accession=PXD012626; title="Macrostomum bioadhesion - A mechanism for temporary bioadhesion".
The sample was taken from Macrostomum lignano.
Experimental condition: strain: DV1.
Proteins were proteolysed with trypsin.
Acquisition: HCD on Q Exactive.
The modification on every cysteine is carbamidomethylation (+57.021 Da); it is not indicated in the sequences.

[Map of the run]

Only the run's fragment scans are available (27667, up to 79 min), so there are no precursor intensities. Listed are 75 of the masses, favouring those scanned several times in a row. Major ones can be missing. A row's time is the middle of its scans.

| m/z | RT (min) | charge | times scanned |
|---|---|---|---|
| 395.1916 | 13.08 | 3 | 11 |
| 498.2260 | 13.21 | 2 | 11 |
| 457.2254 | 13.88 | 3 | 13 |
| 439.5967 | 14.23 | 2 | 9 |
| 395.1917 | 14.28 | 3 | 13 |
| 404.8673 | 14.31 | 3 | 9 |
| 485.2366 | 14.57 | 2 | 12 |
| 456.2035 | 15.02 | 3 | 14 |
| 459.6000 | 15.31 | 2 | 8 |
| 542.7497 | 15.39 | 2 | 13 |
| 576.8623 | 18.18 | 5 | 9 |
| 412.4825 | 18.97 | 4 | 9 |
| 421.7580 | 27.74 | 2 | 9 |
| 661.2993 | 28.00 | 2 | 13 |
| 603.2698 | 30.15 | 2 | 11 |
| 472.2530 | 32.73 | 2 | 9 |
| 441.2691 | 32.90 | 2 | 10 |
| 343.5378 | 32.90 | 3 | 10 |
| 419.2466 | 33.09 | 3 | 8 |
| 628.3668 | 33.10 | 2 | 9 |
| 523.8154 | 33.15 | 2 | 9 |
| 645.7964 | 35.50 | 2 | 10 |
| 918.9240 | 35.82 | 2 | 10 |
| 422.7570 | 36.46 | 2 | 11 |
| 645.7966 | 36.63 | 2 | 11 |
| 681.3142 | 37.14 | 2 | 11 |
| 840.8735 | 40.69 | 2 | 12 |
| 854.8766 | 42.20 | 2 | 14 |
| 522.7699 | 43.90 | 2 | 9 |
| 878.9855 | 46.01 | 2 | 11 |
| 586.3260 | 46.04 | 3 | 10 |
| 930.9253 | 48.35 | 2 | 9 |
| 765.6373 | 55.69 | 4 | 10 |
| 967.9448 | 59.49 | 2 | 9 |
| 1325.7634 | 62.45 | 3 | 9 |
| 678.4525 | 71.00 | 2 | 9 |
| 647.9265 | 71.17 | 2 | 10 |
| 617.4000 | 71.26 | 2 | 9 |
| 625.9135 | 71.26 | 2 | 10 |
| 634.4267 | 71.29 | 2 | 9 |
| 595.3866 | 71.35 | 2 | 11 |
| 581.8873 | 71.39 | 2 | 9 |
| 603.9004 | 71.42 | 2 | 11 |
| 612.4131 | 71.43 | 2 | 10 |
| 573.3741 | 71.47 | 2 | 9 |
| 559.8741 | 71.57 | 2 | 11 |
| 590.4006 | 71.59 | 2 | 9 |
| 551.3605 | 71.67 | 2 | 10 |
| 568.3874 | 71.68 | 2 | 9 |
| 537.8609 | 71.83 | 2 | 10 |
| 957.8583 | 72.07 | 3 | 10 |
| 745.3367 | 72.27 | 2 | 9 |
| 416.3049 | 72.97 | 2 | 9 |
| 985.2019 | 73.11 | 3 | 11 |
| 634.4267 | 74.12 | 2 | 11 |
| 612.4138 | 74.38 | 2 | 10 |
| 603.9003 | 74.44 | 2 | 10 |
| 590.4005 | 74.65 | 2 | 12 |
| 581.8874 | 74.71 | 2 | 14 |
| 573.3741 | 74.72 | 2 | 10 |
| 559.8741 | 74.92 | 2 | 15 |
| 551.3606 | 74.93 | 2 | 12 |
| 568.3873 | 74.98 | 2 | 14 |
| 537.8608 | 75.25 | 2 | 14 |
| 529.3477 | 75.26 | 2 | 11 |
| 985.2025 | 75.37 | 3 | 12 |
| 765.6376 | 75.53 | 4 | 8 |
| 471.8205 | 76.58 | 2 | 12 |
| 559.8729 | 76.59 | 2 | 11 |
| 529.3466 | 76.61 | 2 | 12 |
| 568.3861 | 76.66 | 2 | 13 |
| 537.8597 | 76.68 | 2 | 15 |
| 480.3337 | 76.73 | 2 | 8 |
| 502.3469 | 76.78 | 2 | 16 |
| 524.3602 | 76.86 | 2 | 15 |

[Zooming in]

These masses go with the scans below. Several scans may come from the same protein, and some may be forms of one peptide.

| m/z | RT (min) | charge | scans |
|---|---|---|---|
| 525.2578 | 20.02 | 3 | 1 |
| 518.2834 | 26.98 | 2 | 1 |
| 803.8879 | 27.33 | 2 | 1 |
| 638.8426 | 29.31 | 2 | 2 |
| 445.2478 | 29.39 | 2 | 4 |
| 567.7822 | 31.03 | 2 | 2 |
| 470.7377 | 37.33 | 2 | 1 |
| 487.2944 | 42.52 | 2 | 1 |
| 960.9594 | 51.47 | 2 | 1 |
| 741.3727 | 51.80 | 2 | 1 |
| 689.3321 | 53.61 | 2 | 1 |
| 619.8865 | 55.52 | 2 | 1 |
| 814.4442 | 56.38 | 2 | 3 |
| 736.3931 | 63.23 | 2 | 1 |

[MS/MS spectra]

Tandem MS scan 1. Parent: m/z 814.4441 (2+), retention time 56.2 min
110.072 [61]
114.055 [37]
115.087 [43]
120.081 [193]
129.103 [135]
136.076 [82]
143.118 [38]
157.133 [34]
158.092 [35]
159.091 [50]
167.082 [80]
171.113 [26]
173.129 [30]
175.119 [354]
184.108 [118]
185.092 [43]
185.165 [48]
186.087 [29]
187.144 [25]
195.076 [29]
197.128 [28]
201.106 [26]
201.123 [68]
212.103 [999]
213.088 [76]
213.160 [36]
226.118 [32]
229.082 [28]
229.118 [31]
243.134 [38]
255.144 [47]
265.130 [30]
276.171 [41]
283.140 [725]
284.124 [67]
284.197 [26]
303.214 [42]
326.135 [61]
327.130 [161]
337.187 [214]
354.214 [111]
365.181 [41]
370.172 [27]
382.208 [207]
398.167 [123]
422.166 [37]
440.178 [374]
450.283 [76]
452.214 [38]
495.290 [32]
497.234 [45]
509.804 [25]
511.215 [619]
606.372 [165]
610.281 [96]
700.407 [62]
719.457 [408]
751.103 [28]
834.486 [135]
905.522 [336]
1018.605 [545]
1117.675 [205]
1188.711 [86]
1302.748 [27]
Peptide call: (+42.01)-ADPNAVLADIGVFKR
Certainty: 99%
Competing matches: none
Protein: Uncharacterized protein (BOX15_Mlig033731g3, A0A267FZZ2)
Interpreted peaks:
y1: 175.119
y2: 303.214
y3: 450.283
y5: 606.372
y6: 719.457
y7: 834.486
y8: 905.522
y9: 1018.605
y9^2+: 509.804
y10: 1117.675
y11: 1188.711
y12: 1302.748
y13^2+: 700.407
b1: 114.055
b2: 229.082
b3: 326.135
b4: 440.178
b5: 511.215
b6: 610.281
y1-NH3: 158.092
b4-H2O: 422.166
int AV-CO: 143.118
int AV: 171.113
int PN-CO: 184.108
int DP-CO: 185.092
int VL-CO: 185.165
int NA: 186.087
int DI-CO: 201.123
int PN: 212.103
int DP: 213.088
int VL: 213.160
int DI: 229.118
int FK: 276.171
int PNA: 283.140
int AVL: 284.197
int DPN: 327.130
int PNAV: 382.208
int DPNA: 398.167
int PNAVL: 495.290
imm F: 120.081

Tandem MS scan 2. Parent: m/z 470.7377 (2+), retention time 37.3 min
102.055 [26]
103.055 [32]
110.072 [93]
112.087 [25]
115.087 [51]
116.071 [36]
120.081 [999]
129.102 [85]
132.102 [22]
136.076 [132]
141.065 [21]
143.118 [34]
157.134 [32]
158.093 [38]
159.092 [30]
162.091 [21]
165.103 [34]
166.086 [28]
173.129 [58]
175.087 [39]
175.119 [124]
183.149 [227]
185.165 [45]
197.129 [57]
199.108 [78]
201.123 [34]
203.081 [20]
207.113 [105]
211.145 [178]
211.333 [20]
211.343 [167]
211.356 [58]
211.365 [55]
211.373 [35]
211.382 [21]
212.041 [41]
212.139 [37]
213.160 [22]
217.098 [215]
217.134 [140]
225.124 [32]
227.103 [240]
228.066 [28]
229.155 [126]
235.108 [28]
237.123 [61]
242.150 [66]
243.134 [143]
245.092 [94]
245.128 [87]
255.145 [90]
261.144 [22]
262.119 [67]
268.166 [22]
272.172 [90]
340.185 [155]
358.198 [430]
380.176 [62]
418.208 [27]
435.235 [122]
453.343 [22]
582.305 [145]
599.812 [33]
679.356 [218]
Peptide call: FNPFYPR
Certainty: 98%
Competing matches: none
Protein: E3 ubiquitin-protein ligase (A0A1I8GLY8)
Interpreted peaks:
y1: 175.119
y2: 272.172
y3: 435.235
y4: 582.305
y5: 679.356
y5^2+: 340.185
b2: 262.119
y1-NH3: 158.093
y2-NH3: 255.145
y3-NH3: 418.208
b2-NH3: 245.092
imm R-NH3: 112.087
imm F: 120.081
imm Y: 136.076

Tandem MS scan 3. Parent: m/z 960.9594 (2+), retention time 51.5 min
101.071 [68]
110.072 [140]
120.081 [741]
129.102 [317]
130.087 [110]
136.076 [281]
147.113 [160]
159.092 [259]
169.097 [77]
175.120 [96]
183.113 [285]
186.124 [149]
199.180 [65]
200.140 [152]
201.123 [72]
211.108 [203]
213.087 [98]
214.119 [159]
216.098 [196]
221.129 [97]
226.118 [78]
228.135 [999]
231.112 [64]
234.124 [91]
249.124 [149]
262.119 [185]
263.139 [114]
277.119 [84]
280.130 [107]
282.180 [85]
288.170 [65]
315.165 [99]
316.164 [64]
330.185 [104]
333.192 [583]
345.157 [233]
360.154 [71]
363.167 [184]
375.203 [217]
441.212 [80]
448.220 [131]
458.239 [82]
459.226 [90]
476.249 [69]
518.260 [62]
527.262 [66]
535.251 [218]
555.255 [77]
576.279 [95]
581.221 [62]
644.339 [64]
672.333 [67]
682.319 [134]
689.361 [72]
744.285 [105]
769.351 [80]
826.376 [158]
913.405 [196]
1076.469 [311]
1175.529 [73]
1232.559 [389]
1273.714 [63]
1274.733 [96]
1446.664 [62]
Peptide call: LNFTNVGVYSGSFSDWK
Certainty: 99%
Competing matches: none
Protein: Rhodanese domain-containing protein (BOX15_Mlig024498g1, A0A267FDH2)
Interpreted peaks:
y1: 147.113
y2: 333.192
y3: 448.220
y4: 535.251
y5: 682.319
y6: 769.351
y7: 826.376
y8: 913.405
y9: 1076.469
y10: 1175.529
y11: 1232.559
b2: 228.135
b3: 375.203
b4: 476.249
b6: 689.361
y1-H2O: 129.102
y1-NH3: 130.087
y2-NH3: 316.164
b2-NH3: 211.108
b4-H2O: 458.239
b4-NH3: 459.226
b6-NH3: 672.333
a2: 200.140
int NV-CO: 186.124
int NV: 214.119
int TN: 216.098
int FT-CO: 221.129
int FT-H2O: 231.112
int NF-CO: 234.124
int FT: 249.124
int NF: 262.119
int VY: 263.139
int TNV: 315.165
int NFT-H2O: 345.157
int NFT: 363.167
imm F: 120.081
imm Y: 136.076
imm W: 159.092

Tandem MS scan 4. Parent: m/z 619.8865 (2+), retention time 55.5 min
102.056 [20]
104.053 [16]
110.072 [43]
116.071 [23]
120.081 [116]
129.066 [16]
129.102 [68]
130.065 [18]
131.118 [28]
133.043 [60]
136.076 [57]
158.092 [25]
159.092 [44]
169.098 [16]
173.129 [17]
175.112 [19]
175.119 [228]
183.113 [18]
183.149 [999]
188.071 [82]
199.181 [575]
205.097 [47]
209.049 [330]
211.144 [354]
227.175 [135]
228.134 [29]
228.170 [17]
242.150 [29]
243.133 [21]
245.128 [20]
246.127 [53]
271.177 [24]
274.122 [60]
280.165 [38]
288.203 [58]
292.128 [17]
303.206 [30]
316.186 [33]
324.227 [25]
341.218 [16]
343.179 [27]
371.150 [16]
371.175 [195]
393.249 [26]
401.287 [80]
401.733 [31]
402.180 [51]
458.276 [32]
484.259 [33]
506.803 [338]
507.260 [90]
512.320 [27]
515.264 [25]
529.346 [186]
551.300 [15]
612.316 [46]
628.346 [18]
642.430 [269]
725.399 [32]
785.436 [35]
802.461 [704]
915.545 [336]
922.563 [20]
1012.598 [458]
Peptide call: LLPLCLQLLR
Certainty: 99%
Competing matches: none
Protein: 4Fe-4S ferredoxin-type domain-containing protein (A0A1I8GIG2)
Interpreted peaks:
y1: 175.119
y2: 288.203
y3: 401.287
y4: 529.346
y5: 642.430
y6: 802.461
y6^2+: 401.733
y7: 915.545
y7^2+: 458.276
y8: 1012.598
y8^2+: 506.803
b2: 227.175
b3: 324.227
y1-NH3: 158.092
y2-NH3: 271.177
y4-NH3: 512.320
y6-NH3: 785.436
a2: 199.181
int LP-CO: 183.149
int LP: 211.144
int LQ: 242.150
int LC-CO: 246.127
int LC: 274.122
int PLC: 371.175
int CLQ: 402.180
int LPLC: 484.259
int LCLQ: 515.264
int PLCLQ: 612.316
int PLCLQL: 725.399
imm C(cam): 133.043

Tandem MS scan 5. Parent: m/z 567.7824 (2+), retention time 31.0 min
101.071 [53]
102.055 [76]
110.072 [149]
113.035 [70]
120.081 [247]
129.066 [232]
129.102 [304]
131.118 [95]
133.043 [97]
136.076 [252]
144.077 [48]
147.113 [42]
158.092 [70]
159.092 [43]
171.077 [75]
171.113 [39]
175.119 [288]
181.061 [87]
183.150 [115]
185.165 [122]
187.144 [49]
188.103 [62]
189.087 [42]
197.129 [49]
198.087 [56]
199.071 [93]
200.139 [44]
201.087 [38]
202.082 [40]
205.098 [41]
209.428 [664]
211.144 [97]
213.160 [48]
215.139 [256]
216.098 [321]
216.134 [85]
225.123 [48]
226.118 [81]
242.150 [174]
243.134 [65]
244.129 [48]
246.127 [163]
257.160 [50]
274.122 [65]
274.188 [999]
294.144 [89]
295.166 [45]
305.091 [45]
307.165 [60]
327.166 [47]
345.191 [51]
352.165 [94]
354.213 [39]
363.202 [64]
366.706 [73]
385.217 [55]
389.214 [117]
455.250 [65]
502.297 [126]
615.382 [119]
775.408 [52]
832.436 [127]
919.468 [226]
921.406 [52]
Peptide call: TNSGCLLDVR
Certainty: 99%
Competing matches: none
Protein: Rhodanese domain-containing protein (BOX15_Mlig024498g1, A0A267FDH2)
Interpreted peaks:
y1: 175.119
y2: 274.188
y3: 389.214
y4: 502.297
y5: 615.382
y6: 775.408
y7: 832.436
y8: 919.468
b2: 216.098
y1-NH3: 158.092
y2-NH3: 257.160
b2-H2O: 198.087
b2-NH3: 199.071
a2: 188.103
int SGC: 305.091
imm C(cam): 133.043

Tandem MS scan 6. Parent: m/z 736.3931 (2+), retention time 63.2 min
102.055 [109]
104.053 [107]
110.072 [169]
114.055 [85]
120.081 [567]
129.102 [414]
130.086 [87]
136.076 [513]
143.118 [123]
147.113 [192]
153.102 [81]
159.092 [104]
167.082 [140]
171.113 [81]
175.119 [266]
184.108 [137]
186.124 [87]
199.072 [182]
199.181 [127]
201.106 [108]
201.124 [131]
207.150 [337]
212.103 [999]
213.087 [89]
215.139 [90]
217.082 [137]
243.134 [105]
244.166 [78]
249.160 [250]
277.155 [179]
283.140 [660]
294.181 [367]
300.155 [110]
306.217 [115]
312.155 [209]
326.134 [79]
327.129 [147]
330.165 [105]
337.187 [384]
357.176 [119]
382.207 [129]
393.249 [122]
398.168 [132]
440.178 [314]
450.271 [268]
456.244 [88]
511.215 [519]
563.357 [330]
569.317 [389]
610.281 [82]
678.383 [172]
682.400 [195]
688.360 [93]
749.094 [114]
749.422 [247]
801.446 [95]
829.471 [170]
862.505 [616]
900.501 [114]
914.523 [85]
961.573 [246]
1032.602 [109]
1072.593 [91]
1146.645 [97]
Compared with scan 1, this peptide measures about 156.10 Da lighter. Recurring here: scan 1's b1, b3, b4, b5 and b6. Shifted by that mass: scan 1's y2 to 147.113 (y1 here), y3 to 294.181 (y2 here), y5 to 450.271 (y4 here), y6 to 563.357 (y5 here), y7 to 678.383 (y6 here).
Peptide call: (+42.01)-ADPNAVLADIGVFK
Certainty: 99%
Competing matches: none
Protein: Uncharacterized protein (BOX15_Mlig033731g3, A0A267FZZ2)
Interpreted peaks:
y1: 147.113
y2: 294.181
y3: 393.249
y4: 450.271
y5: 563.357
y6: 678.383
y7: 749.422
y8: 862.505
y9: 961.573
y10: 1032.602
y11: 1146.645
b1: 114.055
b3: 326.134
b4: 440.178
b5: 511.215
b6: 610.281
y1-H2O: 129.102
y1-NH3: 130.086
y2-NH3: 277.155
int PNA: 283.140
int LAD: 300.155
int DPN: 327.129
int ADIG: 357.176
int PNAV: 382.207
int DPNA: 398.168
imm F: 120.081

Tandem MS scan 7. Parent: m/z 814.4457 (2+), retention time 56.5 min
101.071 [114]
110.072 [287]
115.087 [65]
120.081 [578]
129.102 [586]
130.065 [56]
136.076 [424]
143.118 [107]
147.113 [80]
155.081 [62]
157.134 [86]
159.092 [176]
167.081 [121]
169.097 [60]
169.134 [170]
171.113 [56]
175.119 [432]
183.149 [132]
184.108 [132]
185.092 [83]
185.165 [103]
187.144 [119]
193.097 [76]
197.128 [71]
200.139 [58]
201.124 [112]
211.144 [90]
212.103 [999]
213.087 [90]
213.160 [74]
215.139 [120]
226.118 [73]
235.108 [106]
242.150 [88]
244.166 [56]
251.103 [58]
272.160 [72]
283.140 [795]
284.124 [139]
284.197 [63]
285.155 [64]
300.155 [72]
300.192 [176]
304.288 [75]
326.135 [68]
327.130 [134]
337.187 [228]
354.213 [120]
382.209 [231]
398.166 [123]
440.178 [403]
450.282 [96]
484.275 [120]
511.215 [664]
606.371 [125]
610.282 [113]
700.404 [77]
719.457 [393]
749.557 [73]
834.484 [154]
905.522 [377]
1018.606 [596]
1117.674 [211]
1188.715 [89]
The same precursor as scan 1 and at about the same time. The peaks in common include that scan's y5, y6, y7, y8, y9, y10, y11 and y13^2+.
Peptide call: (+42.01)-ADPNAVLADIGVFKR
Certainty: 99%
Competing matches: none
Protein: Uncharacterized protein (BOX15_Mlig033731g3, A0A267FZZ2)
Interpreted peaks:
y1: 175.119
y3: 450.282
y5: 606.371
y6: 719.457
y7: 834.484
y8: 905.522
y9: 1018.606
y10: 1117.674
y11: 1188.715
y13^2+: 700.404
b3: 326.135
b4: 440.178
b5: 511.215
b6: 610.282
int PNA: 283.140
int AVL: 284.197
int NAV: 285.155
int LAD: 300.155
int DPN: 327.130
int PNAV: 382.209
int DPNA: 398.166
imm F: 120.081

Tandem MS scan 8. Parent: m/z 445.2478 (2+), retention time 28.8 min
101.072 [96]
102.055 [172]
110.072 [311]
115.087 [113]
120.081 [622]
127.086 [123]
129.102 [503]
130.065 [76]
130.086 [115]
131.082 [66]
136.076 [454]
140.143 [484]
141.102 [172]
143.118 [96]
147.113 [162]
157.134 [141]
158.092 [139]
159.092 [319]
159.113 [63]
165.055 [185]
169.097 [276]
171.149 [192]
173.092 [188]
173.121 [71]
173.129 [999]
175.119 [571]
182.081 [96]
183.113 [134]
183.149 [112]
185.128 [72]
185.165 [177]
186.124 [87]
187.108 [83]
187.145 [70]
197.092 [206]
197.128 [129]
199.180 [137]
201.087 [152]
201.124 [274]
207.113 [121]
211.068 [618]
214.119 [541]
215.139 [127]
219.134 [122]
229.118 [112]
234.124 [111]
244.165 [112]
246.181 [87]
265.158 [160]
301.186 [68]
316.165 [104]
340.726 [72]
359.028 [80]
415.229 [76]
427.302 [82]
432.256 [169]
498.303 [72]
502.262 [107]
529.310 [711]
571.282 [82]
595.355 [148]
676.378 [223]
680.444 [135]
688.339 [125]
Peptide call: VNFPASVR
Certainty: 98%
Competing matches: none
Protein: DUF4200 domain-containing protein (BOX15_Mlig025904g1, A0A267FN52)
Interpreted peaks:
y1: 175.119
y4: 432.256
y5: 529.310
y5^2+: 265.158
y6: 676.378
b2: 214.119
y1-NH3: 158.092
y4-NH3: 415.229
b2-NH3: 197.092
a2: 186.124
int FPA: 316.165
imm F: 120.081

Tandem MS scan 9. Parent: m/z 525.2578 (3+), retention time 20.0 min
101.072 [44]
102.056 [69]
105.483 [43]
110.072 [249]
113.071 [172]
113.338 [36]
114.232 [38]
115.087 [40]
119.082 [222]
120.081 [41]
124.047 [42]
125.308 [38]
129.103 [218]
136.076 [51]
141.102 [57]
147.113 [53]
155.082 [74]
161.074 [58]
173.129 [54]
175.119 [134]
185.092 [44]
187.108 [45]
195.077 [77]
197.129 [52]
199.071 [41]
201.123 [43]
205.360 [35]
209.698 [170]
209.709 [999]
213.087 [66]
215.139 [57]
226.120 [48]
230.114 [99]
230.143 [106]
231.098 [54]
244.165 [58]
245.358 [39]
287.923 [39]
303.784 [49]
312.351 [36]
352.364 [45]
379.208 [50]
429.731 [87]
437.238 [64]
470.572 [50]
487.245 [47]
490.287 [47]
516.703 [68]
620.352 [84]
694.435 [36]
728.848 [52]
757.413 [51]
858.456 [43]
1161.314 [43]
Peptide call: TQEELDTHGRYPK
Certainty: 99%
Competing matches: none
Protein: Rhodanese domain-containing protein (BOX15_Mlig024498g1, A0A267FDH2)
Interpreted peaks:
y1: 147.113
y2: 244.165
y5: 620.352
y6: 757.413
y6^2+: 379.208
y7: 858.456
y7^2+: 429.731
y8^2+: 487.245
b2: 230.114
y1-H2O: 129.103
b2-NH3: 213.087
imm Q: 101.072
imm E: 102.056
imm H: 110.072
imm Y: 136.076

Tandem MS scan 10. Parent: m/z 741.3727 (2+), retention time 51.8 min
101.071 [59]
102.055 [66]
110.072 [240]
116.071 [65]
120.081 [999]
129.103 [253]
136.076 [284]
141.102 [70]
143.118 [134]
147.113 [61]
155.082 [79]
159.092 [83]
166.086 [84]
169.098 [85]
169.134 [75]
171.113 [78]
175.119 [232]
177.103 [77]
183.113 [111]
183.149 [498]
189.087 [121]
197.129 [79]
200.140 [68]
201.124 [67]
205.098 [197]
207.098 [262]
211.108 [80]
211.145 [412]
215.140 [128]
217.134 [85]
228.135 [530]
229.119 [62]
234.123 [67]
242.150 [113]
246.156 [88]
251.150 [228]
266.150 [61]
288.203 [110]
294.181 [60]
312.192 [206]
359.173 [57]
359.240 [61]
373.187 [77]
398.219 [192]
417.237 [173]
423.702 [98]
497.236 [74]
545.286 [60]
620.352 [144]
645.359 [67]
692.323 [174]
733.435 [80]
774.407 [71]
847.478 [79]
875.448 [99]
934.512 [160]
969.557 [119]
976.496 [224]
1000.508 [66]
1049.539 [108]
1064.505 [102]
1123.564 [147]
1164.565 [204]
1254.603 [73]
Peptide call: FGLDDSNLNFLAR
Certainty: 99%
Competing matches: none
Protein: WWE domain-containing protein (BOX15_Mlig025379g1, A0A267EUX8)
Interpreted peaks:
y1: 175.119
y2: 246.156
y3: 359.240
y5: 620.352
y6: 733.435
y7: 847.478
y8: 934.512
y9: 1049.539
y10: 1164.565
b2: 205.098
a2: 177.103
imm F: 120.081

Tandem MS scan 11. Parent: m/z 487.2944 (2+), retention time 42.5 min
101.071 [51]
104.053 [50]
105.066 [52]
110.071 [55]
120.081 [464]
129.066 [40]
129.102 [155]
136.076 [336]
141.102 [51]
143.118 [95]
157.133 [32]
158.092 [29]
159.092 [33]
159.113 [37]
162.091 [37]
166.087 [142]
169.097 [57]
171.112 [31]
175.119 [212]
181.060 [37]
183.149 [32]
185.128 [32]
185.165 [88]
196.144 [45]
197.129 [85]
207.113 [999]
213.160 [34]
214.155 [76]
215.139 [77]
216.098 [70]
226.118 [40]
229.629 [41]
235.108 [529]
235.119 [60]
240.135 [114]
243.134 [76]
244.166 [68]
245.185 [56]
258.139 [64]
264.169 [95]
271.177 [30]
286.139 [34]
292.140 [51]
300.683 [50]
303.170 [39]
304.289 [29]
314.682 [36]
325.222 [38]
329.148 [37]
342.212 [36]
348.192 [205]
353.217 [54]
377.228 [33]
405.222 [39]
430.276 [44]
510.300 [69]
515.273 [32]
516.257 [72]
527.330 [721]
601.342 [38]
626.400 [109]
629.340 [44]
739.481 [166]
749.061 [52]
Peptide call: SFLVPAALR
Certainty: 99%
Competing matches: none
Protein: WWE domain-containing protein (BOX15_Mlig025379g1, A0A267EUX8)
Interpreted peaks:
y1: 175.119
y4: 430.276
y5: 527.330
y5^2+: 264.169
y6: 626.400
y7: 739.481
b2: 235.108
b3: 348.192
y1-NH3: 158.092
y2-NH3: 271.177
y3-NH3: 342.212
y5-NH3: 510.300
a2: 207.113
int PA-CO: 141.102
int AL-CO: 157.133
int PA: 169.097
int AL: 185.128
int LV-CO: 185.165
int VP: 197.129
int LV: 213.160
int PAA: 240.135
int PAAL: 353.217
imm F: 120.081

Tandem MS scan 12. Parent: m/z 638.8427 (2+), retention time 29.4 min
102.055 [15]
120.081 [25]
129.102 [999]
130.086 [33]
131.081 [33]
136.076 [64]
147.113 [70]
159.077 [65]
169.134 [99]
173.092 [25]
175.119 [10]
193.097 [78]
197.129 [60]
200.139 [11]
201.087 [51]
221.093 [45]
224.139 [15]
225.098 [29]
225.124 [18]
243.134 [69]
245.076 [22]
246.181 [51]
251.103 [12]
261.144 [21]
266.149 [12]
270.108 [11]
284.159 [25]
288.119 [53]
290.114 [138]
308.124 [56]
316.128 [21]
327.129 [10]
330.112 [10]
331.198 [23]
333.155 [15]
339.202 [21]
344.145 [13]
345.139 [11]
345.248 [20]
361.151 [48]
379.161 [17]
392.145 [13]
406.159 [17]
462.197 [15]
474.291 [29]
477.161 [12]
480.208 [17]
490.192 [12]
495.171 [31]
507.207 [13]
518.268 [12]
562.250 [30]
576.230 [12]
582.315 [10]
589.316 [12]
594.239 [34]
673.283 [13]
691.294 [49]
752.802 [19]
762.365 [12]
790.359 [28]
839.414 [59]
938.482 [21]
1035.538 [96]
Peptide call: (+42.01)-AKPVSYDEVVK
Certainty: 99%
Competing matches: none
Protein: Rhodanese domain-containing protein (BOX15_Mlig024498g1, A0A267FDH2)
Interpreted peaks:
y1: 147.113
y2: 246.181
y3: 345.248
y4: 474.291
y5: 589.316
y7: 839.414
y8: 938.482
y9: 1035.538
y9^2+: 518.268
y10^2+: 582.315
b3: 339.202
y1-H2O: 129.102
y1-NH3: 130.086
b2-H2O: 224.139
b2-NH3: 225.124
imm E: 102.055
imm Y: 136.076

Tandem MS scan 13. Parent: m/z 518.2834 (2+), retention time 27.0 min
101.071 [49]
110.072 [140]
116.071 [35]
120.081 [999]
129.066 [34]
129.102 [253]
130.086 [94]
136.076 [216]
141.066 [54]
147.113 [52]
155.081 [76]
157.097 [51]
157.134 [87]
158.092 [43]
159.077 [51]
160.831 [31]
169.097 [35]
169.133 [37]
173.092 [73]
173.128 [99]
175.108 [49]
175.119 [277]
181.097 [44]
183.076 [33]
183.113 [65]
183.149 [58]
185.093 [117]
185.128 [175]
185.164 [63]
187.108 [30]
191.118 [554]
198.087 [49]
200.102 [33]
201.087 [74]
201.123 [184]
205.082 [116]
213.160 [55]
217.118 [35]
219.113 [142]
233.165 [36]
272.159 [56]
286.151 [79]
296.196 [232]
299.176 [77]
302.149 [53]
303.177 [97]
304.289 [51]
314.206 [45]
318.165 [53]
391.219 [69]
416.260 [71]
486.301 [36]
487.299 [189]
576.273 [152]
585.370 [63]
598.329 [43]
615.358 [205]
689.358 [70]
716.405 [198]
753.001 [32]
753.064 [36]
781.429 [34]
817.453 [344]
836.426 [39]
Peptide call: AFTTQALQR
Certainty: 99%
Competing matches: none
Protein: Parkin coregulated gene protein (A0A1I8HRC5)
Interpreted peaks:
y1: 175.119
y2: 303.177
y3: 416.260
y4: 487.299
y5: 615.358
y6: 716.405
y7: 817.453
b2: 219.113
y1-NH3: 158.092
y2-NH3: 286.151
y5-NH3: 598.329
b3-H2O: 302.149
a2: 191.118
int AL-CO: 157.134
int AL: 185.128
int QA: 200.102
imm Q: 101.071
imm F: 120.081

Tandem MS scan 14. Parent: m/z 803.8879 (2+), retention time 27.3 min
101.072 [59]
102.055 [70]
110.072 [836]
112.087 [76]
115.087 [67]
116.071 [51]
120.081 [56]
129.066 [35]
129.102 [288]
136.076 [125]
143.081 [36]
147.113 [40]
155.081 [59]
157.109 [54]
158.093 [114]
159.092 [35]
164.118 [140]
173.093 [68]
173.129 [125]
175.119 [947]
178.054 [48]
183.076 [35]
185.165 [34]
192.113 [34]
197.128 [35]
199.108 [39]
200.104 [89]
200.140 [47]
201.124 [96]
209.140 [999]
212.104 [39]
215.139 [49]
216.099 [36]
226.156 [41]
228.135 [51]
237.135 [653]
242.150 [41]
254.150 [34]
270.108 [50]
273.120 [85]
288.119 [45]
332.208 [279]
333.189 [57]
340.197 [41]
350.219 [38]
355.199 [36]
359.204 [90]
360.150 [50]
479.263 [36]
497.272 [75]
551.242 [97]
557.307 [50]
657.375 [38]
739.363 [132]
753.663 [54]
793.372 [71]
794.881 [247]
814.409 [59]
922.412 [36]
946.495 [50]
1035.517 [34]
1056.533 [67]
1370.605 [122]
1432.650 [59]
Peptide call: EASLRQEIESSSDR
Certainty: 99%
Competing matches: none
Protein: Uncharacterized protein (BOX15_Mlig033731g3, A0A267FZZ2)
Interpreted peaks:
y1: 175.119
y5: 551.242
y7: 793.372
y8: 922.412
y13^2+: 739.363
b3: 288.119
b5: 557.307
b7: 814.409
b9: 1056.533
b13: 1432.650
y1-H2O: 157.109
y1-NH3: 158.093
y2-NH3: 273.120
y3-NH3: 360.150
b2-H2O: 183.076
b3-H2O: 270.108
a1: 102.055
a2: 173.093
p-H2O^2+: 794.881
imm Q: 101.072
imm R-NH3: 112.087

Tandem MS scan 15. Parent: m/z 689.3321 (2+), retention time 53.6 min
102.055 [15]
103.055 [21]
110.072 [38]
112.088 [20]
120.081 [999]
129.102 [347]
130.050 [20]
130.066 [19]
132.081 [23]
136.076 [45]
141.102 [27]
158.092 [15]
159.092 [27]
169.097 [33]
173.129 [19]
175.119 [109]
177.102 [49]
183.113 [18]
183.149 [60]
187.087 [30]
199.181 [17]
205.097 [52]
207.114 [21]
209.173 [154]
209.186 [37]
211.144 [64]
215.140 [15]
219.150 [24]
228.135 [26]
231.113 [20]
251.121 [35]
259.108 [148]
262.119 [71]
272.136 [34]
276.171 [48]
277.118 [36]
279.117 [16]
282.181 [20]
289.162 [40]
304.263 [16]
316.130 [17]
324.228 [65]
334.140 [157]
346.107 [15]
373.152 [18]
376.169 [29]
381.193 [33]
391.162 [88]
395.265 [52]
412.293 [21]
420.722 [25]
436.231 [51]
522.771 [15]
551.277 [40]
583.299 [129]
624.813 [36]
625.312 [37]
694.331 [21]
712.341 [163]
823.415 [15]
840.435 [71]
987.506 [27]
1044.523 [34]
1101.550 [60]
Peptide call: (+42.01)-SFGGFKEFFNR
Certainty: 99%
Competing matches: none
Protein: MOB kinase activator-like 2 (A0A1I8IKT9)
Interpreted peaks:
y1: 175.119
y2: 289.162
y3: 436.231
y4: 583.299
y5: 712.341
y6: 840.435
y6^2+: 420.722
y7: 987.506
y8: 1044.523
y8^2+: 522.771
y9: 1101.550
y9^2+: 551.277
y10^2+: 624.813
b1: 130.050
b2: 277.118
b3: 334.140
b4: 391.162
y1-NH3: 158.092
y2-NH3: 272.136
y5-H2O: 694.331
y6-NH3: 823.415
b2-H2O: 259.108
b3-H2O: 316.130
b4-H2O: 373.152
a1: 102.055
int FG-CO: 177.102
int FG: 205.097
int FN: 262.119
int FK: 276.171
imm R-NH3: 112.088
imm F: 120.081
y10^2+ M+1: 625.312

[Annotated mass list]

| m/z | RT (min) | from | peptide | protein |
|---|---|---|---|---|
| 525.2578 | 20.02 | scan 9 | TQEELDTHGRYPK | Rhodanese domain-containing protein (A0A267FDH2) |
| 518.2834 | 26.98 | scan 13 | AFTTQALQR | Parkin coregulated gene protein (A0A1I8HRC5) |
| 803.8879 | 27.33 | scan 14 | EASLRQEIESSSDR | Uncharacterized protein (A0A267FZZ2) |
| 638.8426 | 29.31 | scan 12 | (+42.01)-AKPVSYDEVVK | Rhodanese domain-containing protein (A0A267FDH2) |
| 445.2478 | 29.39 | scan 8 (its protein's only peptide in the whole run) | VNFPASVR | DUF4200 domain-containing protein (A0A267FN52) (rests on one peptide) |
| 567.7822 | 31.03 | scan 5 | TNSGCLLDVR | Rhodanese domain-containing protein (A0A267FDH2) |
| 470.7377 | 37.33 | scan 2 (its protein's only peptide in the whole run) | FNPFYPR | E3 ubiquitin-protein ligase (A0A1I8GLY8) (rests on one peptide) |
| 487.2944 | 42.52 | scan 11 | SFLVPAALR | WWE domain-containing protein (A0A267EUX8) |
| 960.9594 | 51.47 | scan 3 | LNFTNVGVYSGSFSDWK | Rhodanese domain-containing protein (A0A267FDH2) |
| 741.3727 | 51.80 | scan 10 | FGLDDSNLNFLAR | WWE domain-containing protein (A0A267EUX8) |
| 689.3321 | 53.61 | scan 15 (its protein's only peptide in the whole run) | (+42.01)-SFGGFKEFFNR | MOB kinase activator-like 2 (A0A1I8IKT9) (rests on one peptide) |
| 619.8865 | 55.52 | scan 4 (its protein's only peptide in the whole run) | LLPLCLQLLR | 4Fe-4S ferredoxin-type domain-containing protein (A0A1I8GIG2) (rests on one peptide) |
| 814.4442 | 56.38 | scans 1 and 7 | (+42.01)-ADPNAVLADIGVFKR | Uncharacterized protein (A0A267FZZ2) |
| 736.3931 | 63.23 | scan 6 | (+42.01)-ADPNAVLADIGVFK | Uncharacterized protein (A0A267FZZ2) |

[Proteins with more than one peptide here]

- Scans 1, 6, 7 and 14: 3 peptides of Uncharacterized protein (BOX15_Mlig033731g3, A0A267FZZ2). These scans cover residues 2-16 and 42-55 of its 88 residues.
- Scans 3, 5, 9 and 12: 4 peptides of Rhodanese domain-containing protein (BOX15_Mlig024498g1, A0A267FDH2). These scans cover residues 2-12, 16-38 and 93-109 of its 121 residues.
- Scans 10 and 11: 2 peptides of WWE domain-containing protein (BOX15_Mlig025379g1, A0A267EUX8). These scans cover residues 216-237 of its 1202 residues.